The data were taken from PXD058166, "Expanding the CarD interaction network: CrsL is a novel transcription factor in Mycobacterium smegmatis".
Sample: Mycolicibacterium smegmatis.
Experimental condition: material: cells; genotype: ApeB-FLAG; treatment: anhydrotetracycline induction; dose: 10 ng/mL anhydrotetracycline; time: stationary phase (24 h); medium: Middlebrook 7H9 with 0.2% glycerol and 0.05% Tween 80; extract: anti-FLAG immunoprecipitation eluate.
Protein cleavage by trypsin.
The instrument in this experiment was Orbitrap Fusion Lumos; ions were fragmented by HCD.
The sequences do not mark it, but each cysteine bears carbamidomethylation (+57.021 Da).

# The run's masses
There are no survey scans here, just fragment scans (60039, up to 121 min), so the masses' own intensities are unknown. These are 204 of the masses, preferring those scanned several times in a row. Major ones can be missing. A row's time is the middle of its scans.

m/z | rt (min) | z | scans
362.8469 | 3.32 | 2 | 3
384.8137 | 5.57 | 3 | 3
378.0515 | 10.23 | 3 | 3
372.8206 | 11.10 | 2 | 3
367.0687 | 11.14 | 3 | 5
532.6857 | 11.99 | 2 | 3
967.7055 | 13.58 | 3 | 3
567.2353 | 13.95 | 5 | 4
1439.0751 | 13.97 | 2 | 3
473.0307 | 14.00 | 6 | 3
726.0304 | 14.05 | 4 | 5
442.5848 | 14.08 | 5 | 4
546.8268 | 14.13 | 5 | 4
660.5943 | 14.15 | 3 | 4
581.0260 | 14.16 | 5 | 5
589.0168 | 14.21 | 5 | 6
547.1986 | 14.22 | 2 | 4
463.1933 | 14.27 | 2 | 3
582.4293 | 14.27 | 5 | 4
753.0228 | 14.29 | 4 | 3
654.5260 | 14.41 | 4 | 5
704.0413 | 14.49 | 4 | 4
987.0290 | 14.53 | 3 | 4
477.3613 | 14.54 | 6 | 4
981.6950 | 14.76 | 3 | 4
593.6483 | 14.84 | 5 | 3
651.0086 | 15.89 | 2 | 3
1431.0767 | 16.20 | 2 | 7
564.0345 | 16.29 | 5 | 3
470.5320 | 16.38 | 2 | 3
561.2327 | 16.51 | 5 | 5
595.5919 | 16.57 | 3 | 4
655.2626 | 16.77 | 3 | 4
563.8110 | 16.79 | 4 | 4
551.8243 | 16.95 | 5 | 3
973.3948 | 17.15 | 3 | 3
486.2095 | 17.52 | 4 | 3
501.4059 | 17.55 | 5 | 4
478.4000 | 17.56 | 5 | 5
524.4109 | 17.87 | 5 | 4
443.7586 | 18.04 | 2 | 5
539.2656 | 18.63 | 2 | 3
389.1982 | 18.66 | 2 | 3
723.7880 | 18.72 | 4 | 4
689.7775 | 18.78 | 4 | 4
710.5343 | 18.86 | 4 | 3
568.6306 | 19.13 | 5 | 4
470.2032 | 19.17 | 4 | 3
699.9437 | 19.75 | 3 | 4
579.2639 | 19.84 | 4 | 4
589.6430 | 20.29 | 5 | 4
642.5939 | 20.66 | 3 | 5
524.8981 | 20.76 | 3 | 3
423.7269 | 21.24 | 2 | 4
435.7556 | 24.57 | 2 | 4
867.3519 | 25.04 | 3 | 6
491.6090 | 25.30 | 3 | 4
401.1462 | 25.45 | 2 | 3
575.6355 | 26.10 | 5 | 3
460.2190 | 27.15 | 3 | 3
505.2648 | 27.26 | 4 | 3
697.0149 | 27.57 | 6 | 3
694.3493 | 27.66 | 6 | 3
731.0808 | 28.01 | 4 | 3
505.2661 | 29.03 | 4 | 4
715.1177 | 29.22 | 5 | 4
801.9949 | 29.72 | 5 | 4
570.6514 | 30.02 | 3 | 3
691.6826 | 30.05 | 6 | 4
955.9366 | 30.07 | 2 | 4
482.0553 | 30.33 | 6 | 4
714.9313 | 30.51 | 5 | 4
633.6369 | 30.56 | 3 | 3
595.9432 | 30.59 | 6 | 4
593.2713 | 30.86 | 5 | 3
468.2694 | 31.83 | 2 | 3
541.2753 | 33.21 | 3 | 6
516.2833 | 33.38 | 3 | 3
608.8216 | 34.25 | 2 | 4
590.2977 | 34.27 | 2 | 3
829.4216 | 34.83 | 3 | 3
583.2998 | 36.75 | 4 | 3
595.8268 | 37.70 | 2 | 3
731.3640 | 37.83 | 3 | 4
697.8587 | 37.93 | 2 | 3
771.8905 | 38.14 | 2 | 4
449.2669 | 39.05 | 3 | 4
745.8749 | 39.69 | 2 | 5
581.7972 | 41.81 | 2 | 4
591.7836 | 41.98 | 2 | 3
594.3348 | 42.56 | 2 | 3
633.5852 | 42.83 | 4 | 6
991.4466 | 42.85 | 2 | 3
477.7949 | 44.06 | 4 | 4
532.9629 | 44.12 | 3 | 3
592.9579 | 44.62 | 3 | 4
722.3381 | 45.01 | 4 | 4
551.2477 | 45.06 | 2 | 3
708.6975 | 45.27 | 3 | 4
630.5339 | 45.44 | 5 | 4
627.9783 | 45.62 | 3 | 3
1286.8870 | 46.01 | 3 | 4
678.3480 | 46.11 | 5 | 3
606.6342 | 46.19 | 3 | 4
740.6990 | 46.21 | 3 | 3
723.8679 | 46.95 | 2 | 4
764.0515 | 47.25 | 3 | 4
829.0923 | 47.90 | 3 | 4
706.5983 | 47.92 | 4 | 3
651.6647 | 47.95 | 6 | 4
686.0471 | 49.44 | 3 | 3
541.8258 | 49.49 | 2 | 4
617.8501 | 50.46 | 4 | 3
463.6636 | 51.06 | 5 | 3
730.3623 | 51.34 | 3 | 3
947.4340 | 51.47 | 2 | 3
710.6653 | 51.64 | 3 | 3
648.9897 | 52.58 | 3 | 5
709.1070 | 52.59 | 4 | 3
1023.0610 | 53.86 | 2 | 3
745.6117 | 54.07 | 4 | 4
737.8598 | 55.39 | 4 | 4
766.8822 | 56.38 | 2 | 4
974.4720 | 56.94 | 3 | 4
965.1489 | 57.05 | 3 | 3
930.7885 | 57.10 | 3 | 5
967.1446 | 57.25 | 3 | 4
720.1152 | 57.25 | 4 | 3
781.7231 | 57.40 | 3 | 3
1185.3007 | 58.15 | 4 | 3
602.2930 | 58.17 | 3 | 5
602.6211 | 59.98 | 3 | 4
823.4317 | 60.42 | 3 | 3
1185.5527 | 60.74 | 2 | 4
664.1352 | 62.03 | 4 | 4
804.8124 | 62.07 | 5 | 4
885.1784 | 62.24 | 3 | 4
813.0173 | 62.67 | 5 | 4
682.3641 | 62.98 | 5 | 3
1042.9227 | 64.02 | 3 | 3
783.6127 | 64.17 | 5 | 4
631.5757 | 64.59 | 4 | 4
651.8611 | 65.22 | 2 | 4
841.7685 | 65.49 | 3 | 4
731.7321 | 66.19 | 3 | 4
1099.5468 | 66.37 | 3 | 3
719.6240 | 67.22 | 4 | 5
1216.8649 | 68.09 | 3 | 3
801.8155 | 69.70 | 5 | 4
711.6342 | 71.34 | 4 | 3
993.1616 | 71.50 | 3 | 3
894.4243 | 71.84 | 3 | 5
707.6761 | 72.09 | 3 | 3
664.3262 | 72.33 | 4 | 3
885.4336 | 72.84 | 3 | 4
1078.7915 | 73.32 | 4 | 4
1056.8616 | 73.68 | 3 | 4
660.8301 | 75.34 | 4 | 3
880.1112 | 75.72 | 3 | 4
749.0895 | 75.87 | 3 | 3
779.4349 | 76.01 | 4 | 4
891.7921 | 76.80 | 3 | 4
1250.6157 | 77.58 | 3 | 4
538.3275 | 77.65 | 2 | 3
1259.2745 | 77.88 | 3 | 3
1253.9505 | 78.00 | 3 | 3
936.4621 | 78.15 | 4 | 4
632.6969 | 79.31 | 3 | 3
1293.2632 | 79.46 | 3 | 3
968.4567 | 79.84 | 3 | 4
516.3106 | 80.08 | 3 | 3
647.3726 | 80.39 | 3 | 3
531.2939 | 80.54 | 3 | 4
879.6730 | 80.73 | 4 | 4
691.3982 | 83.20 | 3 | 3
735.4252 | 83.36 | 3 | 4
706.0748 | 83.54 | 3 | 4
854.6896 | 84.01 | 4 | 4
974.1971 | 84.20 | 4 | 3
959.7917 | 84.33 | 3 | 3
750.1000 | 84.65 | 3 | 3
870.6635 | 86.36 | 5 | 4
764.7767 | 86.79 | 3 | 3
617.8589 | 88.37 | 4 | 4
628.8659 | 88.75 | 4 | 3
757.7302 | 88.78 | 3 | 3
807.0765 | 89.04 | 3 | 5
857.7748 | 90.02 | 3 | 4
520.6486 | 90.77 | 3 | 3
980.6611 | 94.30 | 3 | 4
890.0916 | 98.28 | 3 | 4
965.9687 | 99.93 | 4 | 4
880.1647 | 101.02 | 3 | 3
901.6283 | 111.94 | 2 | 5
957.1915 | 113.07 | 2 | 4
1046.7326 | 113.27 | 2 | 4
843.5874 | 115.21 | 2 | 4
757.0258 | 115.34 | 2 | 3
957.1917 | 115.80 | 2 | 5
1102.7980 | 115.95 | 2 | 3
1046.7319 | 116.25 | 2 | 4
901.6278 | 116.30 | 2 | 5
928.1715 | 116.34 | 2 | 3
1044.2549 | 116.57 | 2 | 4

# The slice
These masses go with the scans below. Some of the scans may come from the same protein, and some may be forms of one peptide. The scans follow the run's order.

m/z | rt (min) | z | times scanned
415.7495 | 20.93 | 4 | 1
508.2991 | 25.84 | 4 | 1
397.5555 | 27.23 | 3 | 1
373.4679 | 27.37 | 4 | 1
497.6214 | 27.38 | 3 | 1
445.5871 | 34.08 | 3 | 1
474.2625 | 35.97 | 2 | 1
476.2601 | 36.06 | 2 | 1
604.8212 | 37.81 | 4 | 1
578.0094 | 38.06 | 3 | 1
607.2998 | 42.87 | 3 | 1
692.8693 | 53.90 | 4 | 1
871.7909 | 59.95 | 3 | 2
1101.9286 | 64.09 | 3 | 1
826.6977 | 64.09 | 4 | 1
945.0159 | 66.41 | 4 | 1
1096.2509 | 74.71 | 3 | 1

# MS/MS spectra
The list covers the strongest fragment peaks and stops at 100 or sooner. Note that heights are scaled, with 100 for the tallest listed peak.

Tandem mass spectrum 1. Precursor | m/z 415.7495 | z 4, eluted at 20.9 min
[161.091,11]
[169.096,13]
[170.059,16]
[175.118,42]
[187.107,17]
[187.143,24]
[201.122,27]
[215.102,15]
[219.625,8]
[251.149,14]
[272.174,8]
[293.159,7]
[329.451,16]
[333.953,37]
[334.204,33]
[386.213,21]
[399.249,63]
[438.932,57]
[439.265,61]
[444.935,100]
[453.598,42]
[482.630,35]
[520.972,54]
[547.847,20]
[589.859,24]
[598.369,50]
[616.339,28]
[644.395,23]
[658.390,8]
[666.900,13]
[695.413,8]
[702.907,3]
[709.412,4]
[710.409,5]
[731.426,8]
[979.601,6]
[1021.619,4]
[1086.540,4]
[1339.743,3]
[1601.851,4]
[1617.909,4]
Interpretation: VDIHTARPGIVIGRR
ID confidence: 90%
Peak identities:
175.12 y1
547.85 y10²⁺
598.37 y11²⁺
399.25 y11³⁺
666.90 y12²⁺
444.94 y12³⁺
333.95 y12⁴⁺
482.63 y13³⁺
520.97 y14³⁺
215.10 b2
589.86 y11-NH3²⁺
658.39 y12-NH3²⁺
187.11 a2
251.15 int(IH)
334.20 y12⁴⁺ 13C

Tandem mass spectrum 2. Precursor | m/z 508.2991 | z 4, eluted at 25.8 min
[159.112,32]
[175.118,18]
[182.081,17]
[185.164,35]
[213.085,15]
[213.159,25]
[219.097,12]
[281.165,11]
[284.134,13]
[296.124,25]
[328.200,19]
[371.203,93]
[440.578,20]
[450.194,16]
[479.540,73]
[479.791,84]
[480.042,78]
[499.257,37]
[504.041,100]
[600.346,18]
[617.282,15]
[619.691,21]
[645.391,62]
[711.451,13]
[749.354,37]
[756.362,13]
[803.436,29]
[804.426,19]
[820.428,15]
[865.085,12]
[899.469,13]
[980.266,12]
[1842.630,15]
Interpretation: DRVRVDIHTARPGIVIGR
ID confidence: 90%
Peak identities:
175.12 y1
711.45 y7
645.39 y12²⁺
479.54 y17⁴⁺
371.20 b3
440.58 b11³⁺
600.35 b16³⁺
328.20 y3-NH3
504.04 parent-NH3⁴⁺
479.79 y17⁴⁺ 13C
480.04 y17⁴⁺ 13C2

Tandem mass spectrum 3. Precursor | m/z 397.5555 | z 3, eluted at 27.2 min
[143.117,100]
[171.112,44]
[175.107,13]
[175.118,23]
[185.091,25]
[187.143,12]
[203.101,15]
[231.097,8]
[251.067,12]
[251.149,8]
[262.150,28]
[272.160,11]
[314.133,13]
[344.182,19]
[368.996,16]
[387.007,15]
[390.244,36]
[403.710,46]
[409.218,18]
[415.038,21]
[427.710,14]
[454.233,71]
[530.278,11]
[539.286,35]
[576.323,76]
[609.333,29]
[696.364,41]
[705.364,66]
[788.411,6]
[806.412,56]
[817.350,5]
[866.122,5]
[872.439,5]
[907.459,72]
Interpretation: LGITTEWKSR
ID confidence: 99%
Peak identities:
175.12 y1
262.15 y2
390.24 y3
576.32 y4
705.36 y5
806.41 y6
403.71 y6²⁺
907.46 y7
454.23 y7²⁺
539.29 y9²⁺
171.11 b2
344.18 y5-H2O²⁺
530.28 y9-H2O²⁺
143.12 a2
175.11 int(TT-CO)
185.09 int(TT-H2O)
203.10 int(TT)
231.10 int(TE)
272.16 int(GIT)

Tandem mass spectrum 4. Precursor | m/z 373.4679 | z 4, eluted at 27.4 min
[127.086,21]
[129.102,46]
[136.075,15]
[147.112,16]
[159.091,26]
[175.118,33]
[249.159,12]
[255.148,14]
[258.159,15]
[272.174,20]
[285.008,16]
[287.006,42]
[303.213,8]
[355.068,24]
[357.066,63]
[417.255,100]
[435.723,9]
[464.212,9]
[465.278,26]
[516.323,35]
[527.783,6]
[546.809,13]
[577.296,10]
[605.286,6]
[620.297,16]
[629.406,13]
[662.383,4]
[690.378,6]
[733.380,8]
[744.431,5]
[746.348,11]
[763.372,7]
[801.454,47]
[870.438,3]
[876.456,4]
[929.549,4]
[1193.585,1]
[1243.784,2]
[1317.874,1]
Interpretation: VWIYKGDIVGGKR
ID confidence: 99%
Peak identities:
175.12 y1
303.21 y2
417.26 y4
516.32 y5
629.41 y6
744.43 y7
801.45 y8
929.55 y9
465.28 y9²⁺
546.81 y10²⁺
258.16 a2
464.21 int(YKGD)
136.08 imm(Y)
159.09 imm(W)

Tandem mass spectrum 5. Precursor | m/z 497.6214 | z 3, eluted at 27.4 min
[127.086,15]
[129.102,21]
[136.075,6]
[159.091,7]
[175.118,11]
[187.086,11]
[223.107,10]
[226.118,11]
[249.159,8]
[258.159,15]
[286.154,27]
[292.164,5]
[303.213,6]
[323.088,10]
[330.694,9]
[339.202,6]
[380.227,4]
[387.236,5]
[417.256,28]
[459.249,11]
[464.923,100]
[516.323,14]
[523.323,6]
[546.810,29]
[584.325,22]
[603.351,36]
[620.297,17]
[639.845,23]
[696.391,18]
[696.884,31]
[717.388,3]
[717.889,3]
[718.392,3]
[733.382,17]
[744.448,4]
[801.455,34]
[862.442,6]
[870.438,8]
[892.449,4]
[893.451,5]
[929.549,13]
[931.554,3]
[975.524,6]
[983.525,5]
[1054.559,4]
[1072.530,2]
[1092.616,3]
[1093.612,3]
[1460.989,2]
Same neutral mass as scan 4, at another charge and at about the same time. Shared peaks include that scan's y1, y2, y4, y5, y8, y9 and y10²⁺.
Interpretation: VWIYKGDIVGGKR
ID confidence: 99%
Peak identities:
175.12 y1
303.21 y2
417.26 y4
516.32 y5
801.46 y8
929.55 y9
1092.62 y10
546.81 y10²⁺
603.35 y11²⁺
696.39 y12²⁺
286.15 b2
862.44 b7
975.52 b8
258.16 a2
292.16 int(YK)
136.08 imm(Y)
159.09 imm(W)
1093.61 y10 13C
Probably mixed in: VPQLAIHLSDDRK (3+, m/z 497.95): y5 620.30, y6 733.38, y7 870.44, y8 983.53, y9 1054.56

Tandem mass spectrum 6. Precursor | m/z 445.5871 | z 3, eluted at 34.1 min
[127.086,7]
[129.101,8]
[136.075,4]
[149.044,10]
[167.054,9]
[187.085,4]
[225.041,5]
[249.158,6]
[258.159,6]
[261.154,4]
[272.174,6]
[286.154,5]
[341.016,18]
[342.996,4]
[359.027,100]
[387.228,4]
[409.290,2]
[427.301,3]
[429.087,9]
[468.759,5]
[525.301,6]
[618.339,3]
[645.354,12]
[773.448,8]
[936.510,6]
Against scan 5, the neutral mass is about 156.10 Da lighter. Recurring here: scan 5's b2. Moved by the same mass, divided by the ion's charge: scan 5's y4 to 261.15 (y3 here), y8 to 645.35 (y7 here), y9 to 773.45 (y8 here), y10 to 936.51 (y9 here), y10²⁺ to 468.76 (y9²⁺ here).
Interpretation: VWIYKGDIVGGK
ID confidence: 99%
Peak identities:
261.15 y3
645.35 y7
773.45 y8
387.23 y8²⁺
936.51 y9
468.76 y9²⁺
525.30 y10²⁺
618.34 y11²⁺
286.15 b2
129.10 y1-H2O
258.16 a2
136.08 imm(Y)

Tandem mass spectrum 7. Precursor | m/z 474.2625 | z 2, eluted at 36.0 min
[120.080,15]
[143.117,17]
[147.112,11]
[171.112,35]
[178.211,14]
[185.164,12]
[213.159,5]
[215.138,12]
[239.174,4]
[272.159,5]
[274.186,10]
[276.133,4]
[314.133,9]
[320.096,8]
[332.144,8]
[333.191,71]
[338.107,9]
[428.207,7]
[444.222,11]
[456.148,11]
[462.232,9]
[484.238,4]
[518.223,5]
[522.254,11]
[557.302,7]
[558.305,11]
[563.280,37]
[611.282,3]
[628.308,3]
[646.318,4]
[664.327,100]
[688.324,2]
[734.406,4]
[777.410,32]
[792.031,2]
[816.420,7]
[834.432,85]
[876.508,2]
Relative to scan 3, this peptide measures about 243.13 Da lighter. Recurring here: scan 3's b2. Shifted by that mass: that scan's y3 to 147.11 (y1 here), y4 to 333.19 (y2 here), y5 to 462.23 (y3 here), y6 to 563.28 (y4 here), y7 to 664.33 (y5 here).
Interpretation: LGITTEWK
ID confidence: 99%
Peak identities:
147.11 y1
333.19 y2
462.23 y3
563.28 y4
664.33 y5
777.41 y6
834.43 y7
171.11 b2
444.22 y3-H2O
646.32 y5-H2O
816.42 y7-H2O
143.12 a2
215.14 int(IT)
272.16 int(GIT)
314.13 int(TTE-H2O)
332.14 int(TTE)
518.22 int(TTEW)

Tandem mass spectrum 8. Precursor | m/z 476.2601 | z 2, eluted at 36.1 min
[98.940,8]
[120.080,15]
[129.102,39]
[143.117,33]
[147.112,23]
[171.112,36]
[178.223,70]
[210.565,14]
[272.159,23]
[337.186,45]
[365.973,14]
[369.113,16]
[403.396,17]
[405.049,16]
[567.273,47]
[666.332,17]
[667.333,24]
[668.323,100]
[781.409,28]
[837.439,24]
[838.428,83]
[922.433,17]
Compared with scan 7, this peptide measures about 4.00 Da heavier. Shared peaks include that scan's b2 and y1. Moved by the same mass: that scan's y2 to 337.19, y4 to 567.27, y5 to 668.32, y6 to 781.41, y7 to 838.43.
Interpretation: LGITTEW[Trp->Kynurenin]K
ID confidence: 90%
Peak identities:
147.11 y1
337.19 y2
567.27 y4
668.32 y5
781.41 y6
838.43 y7
171.11 b2
129.10 y1-H2O
143.12 a2
272.16 int(GIT)

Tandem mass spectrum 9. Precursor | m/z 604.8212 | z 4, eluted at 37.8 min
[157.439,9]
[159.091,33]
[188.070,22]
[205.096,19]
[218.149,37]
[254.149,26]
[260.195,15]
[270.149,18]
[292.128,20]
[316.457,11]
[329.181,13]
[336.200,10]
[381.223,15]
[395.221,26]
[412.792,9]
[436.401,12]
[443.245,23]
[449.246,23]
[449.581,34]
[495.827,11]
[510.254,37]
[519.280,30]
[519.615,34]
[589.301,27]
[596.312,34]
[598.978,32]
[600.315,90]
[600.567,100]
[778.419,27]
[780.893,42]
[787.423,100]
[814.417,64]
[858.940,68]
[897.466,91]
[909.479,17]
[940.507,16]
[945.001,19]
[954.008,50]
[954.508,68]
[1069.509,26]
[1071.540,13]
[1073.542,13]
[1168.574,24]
Interpretation: EGRVPLHTLRADIDYGLYEAK
ID confidence: 90%
Peak identities:
218.15 y2
510.25 y4
1071.54 y9
814.42 y14²⁺
519.28 y18⁴⁺
270.15 b5²⁺
395.22 b7²⁺
449.25 b12³⁺
787.42 b14²⁺
897.47 b16²⁺
954.01 b17²⁺
329.18 y3-H2O
778.42 b14-H2O²⁺
945.00 b17-H2O²⁺
600.32 parent-H2O⁴⁺
600.57 parent-NH3⁴⁺
449.58 b12³⁺ 13C
954.51 b17²⁺ 13C

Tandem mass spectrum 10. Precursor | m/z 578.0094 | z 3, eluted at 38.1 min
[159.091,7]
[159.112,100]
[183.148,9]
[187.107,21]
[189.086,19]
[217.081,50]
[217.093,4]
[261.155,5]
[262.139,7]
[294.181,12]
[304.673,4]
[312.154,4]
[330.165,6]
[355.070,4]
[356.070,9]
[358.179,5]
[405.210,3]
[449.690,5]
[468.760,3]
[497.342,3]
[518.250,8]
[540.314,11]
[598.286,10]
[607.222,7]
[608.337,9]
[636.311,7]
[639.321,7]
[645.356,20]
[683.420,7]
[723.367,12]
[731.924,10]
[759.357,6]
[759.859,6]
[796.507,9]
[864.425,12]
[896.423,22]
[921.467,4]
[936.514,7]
Against scan 6, this peptide measures about 397.27 Da heavier. Recurring here: that scan's y3, y7, y9 and y9²⁺. Shifted by that mass: that scan's b2 to 683.42 (b6 here).
Interpretation: IGVKVWIYKGDIVGGK
ID confidence: 90%
Peak identities:
261.16 y3
645.36 y7
936.51 y9
468.76 y9²⁺
731.92 y13²⁺
540.31 y15³⁺
497.34 b5
683.42 b6
796.51 b7
187.11 y2-NH3
159.09 imm(W)

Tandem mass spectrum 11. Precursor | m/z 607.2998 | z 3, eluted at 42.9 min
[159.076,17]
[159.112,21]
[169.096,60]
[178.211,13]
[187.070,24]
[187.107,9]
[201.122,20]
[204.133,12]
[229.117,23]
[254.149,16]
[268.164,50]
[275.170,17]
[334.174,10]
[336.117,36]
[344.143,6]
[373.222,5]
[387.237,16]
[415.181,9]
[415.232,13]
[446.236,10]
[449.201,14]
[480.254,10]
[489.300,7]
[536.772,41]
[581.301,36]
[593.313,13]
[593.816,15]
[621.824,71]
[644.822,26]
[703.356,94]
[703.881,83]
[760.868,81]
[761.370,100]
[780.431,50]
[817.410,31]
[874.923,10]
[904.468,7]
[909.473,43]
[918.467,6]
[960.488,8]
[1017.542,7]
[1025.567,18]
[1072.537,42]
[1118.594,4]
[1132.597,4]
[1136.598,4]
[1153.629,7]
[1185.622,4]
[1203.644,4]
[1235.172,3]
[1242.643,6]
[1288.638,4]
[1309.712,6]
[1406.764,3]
Interpretation: ADIDYGLYEAKTTFGR
ID confidence: 99%
Peak identities:
480.25 y4
581.30 y5
780.43 y7
909.47 y8
1072.54 y9
536.77 y9²⁺
1185.62 y10
593.31 y10²⁺
1242.64 y11
621.82 y11²⁺
703.36 y12²⁺
760.87 y13²⁺
817.41 y14²⁺
874.92 y15²⁺
187.07 b2
415.18 b4
446.24 y8-H2O²⁺
159.08 a2
201.12 int(DI-CO)
229.12 int(DI)
334.17 int(YGL)
336.12 int(DYG)
344.14 int(DID)
449.20 int(IDYG)
593.82 y10²⁺ 13C
761.37 y13²⁺ 13C

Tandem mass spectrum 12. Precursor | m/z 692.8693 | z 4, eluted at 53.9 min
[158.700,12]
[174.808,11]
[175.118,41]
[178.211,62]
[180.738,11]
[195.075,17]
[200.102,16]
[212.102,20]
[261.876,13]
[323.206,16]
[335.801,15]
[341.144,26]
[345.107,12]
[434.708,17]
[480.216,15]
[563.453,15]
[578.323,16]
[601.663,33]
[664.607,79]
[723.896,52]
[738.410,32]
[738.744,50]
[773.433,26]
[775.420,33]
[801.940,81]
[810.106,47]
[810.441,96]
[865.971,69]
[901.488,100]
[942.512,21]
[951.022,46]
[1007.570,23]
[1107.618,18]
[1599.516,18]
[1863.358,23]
Interpretation: NPESQAQLVAQGVAEQLSNRVAFRR
ID confidence: 90%
Peak identities:
175.12 y1
723.90 y12²⁺
773.43 y13²⁺
801.94 y14²⁺
865.97 y15²⁺
901.49 y16²⁺
951.02 y17²⁺
1007.57 y18²⁺
738.41 y20³⁺
810.11 y22³⁺
212.10 b2
341.14 b3
942.51 y17-NH3²⁺
195.08 b2-NH3
200.10 int(QA)
738.74 y20³⁺ 13C
810.44 y22³⁺ 13C

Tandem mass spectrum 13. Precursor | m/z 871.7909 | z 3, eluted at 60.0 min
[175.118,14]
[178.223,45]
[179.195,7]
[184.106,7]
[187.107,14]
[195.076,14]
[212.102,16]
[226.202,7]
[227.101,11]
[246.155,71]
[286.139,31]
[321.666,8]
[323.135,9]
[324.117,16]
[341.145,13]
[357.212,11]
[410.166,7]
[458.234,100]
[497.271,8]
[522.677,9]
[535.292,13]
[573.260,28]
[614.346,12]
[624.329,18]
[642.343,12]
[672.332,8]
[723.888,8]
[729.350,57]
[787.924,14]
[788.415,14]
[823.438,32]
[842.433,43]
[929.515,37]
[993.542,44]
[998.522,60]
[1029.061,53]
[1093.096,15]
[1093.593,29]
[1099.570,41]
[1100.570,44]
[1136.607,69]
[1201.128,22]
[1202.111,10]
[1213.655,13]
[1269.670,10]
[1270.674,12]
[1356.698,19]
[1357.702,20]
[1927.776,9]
Interpretation: NPESQAQLVAQGVAEQLSNRVAFR selected as M+1
ID confidence: 90%
Peak identities:
175.12 y1
723.89 y13²⁺
787.92 y14²⁺
823.44 y15²⁺
929.52 y17²⁺
993.54 y18²⁺
1029.06 y19²⁺
1093.10 y20²⁺
1136.61 y21²⁺
1201.13 y22²⁺
212.10 b2
341.15 b3
195.08 b2-NH3
323.14 b3-H2O
324.12 b3-NH3
410.17 b4-H2O
184.11 a2
1093.59 y20²⁺ 13C

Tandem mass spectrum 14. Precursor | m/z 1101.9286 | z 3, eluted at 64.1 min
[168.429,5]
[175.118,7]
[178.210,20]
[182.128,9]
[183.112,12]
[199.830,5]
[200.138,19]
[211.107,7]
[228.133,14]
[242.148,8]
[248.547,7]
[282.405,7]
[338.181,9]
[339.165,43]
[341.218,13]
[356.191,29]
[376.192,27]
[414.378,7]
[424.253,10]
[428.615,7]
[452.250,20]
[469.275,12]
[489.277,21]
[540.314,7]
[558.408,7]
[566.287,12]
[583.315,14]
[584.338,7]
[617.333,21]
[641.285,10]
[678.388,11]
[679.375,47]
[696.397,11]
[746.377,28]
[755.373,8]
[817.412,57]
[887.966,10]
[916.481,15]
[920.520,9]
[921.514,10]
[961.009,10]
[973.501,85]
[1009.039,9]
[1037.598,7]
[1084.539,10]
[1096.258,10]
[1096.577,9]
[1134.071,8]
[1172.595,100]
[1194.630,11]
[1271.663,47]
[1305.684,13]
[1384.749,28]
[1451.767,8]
Interpretation: QVQLNILEVKNPESQAQLVAQGVAEQLSNR
ID confidence: 99%
Peak identities:
175.12 y1
376.19 y3
489.28 y4
617.33 y5
746.38 y6
817.41 y7
916.48 y8
973.50 y9
1172.60 y11
1271.66 y12
1384.75 y13
228.13 b2
356.19 b3
469.28 b4
583.32 b5
696.40 b6
1037.60 b9
1194.63 b22²⁺
1084.54 y10-NH3
211.11 b2-NH3
338.18 b3-H2O
339.17 b3-NH3
452.25 b4-NH3
566.29 b5-NH3
678.39 b6-H2O
679.38 b6-NH3
920.52 b8-H2O
887.97 b16-NH3²⁺
200.14 a2
242.15 int(QL)
341.22 int(VQL)
641.29 int(PESQAQ)

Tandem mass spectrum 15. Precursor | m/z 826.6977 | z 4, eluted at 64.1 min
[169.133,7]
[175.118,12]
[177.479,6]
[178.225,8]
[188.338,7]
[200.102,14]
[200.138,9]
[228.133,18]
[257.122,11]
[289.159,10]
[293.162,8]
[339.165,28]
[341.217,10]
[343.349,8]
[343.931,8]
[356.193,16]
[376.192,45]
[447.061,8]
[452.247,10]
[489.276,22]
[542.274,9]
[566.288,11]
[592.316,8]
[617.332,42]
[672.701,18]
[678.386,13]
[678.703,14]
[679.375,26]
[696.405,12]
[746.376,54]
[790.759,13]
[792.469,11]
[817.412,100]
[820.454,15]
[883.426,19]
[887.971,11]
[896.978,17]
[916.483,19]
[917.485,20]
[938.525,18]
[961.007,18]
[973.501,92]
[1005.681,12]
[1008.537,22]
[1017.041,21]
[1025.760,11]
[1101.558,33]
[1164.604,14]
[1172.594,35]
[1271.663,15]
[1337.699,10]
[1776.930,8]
The same neutral mass as scan 14, at another charge and at about the same time. The peaks in common include that scan's y4, y5, y6, y7, y8, y9, y11 and y12.
Interpretation: QVQLNILEVKNPESQAQLVAQGVAEQLSNR
ID confidence: 99%
Peak identities:
175.12 y1
289.16 y2
376.19 y3
489.28 y4
617.33 y5
746.38 y6
817.41 y7
916.48 y8
973.50 y9
1101.56 y10
1172.59 y11
1271.66 y12
228.13 b2
356.19 b3
696.41 b6
938.53 b8
1017.04 b18²⁺
542.27 y10-H2O²⁺
339.17 b3-NH3
452.25 b4-NH3
566.29 b5-NH3
678.39 b6-H2O
679.38 b6-NH3
887.97 b16-NH3²⁺
1008.54 b18-NH3²⁺
200.14 a2
200.10 int(QA)
257.12 int(AQG)
341.22 int(VQL)
917.49 y8 13C

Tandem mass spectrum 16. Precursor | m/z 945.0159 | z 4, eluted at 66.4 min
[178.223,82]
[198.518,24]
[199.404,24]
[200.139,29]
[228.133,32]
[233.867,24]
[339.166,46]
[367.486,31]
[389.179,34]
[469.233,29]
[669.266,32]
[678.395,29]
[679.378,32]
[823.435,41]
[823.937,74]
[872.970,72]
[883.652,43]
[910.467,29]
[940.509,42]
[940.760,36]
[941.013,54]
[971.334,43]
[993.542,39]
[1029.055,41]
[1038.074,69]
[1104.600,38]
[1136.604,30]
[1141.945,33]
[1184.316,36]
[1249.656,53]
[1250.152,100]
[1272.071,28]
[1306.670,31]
Interpretation: QVQLNILEVKNPESQAQLVAQGVAEQLSNRVAFR
ID confidence: 60%
Peak identities:
823.44 y15²⁺
872.97 y16²⁺
993.54 y18²⁺
1029.06 y19²⁺
1136.60 y21²⁺
1249.66 y23²⁺
1306.67 y24²⁺
228.13 b2
339.17 b3-NH3
678.40 b6-H2O
679.38 b6-NH3
200.14 a2
940.51 parent-H2O⁴⁺
940.76 parent-NH3⁴⁺
823.94 y15²⁺ 13C
941.01 parent-NH3⁴⁺ 13C
1250.15 y23²⁺ 13C

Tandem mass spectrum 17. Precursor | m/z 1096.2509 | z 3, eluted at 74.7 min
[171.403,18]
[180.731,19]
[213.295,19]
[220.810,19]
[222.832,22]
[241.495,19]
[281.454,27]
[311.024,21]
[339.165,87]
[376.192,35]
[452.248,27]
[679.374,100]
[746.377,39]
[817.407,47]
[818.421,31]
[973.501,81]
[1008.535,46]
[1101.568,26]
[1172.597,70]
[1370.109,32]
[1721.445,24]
Relative to scan 15, the neutral mass is about 17.03 Da lighter. Recurring here: that scan's y3, y6, y7, y9, y10 and y11. Shifted by that mass, divided by the ion's charge: scan 15's b3 to 339.17, b6 to 679.37, b18²⁺ to 1008.54.
Interpretation: [Gln->pyro-Glu]-QVQLNILEVKNPESQAQLVAQGVAEQLSNR
ID confidence: 90%
Peak identities:
376.19 y3
746.38 y6
817.41 y7
973.50 y9
1101.57 y10
1172.60 y11
339.17 b3
452.25 b4
679.37 b6
1008.54 b18²⁺

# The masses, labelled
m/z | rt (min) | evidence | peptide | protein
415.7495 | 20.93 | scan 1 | VDIHTARPGIVIGRR | rpsC
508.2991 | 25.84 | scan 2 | DRVRVDIHTARPGIVIGR | rpsC
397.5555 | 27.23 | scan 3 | LGITTEWKSR | rpsC
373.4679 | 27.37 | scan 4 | VWIYKGDIVGGKR | rpsC
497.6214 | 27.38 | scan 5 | VWIYKGDIVGGKR | rpsC
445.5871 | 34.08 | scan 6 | VWIYKGDIVGGK | rpsC
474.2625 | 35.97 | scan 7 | LGITTEWK | rpsC
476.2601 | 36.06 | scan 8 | LGITTEW[Trp->Kynurenin]K | rpsC
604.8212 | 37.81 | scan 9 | EGRVPLHTLRADIDYGLYEAK | rpsC
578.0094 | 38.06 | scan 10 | IGVKVWIYKGDIVGGK | rpsC
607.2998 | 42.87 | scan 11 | ADIDYGLYEAKTTFGR | rpsC
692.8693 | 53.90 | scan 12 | NPESQAQLVAQGVAEQLSNRVAFRR | rpsC
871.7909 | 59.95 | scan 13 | NPESQAQLVAQGVAEQLSNRVAFR selected as M+1 | rpsC
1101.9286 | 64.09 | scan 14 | QVQLNILEVKNPESQAQLVAQGVAEQLSNR | rpsC
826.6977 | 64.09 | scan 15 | QVQLNILEVKNPESQAQLVAQGVAEQLSNR | rpsC
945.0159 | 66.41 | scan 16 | QVQLNILEVKNPESQAQLVAQGVAEQLSNRVAFR (uncertain) | rpsC, if the peptide is right
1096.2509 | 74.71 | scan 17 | [Gln->pyro-Glu]-QVQLNILEVKNPESQAQLVAQGVAEQLSNR | rpsC

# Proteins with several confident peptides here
- Scans 1, 2, 3, 4, 5, 6, 7, 8, 9, 10, 11, 12, 13, 14, 15 and 17: 12 peptides of Small ribosomal subunit protein uS3 (rpsC, A0QSD7). These scans cover residues 12-21, 61-79, 97-131 and 170-212 of its 275 residues. Scan 16 may belong here too.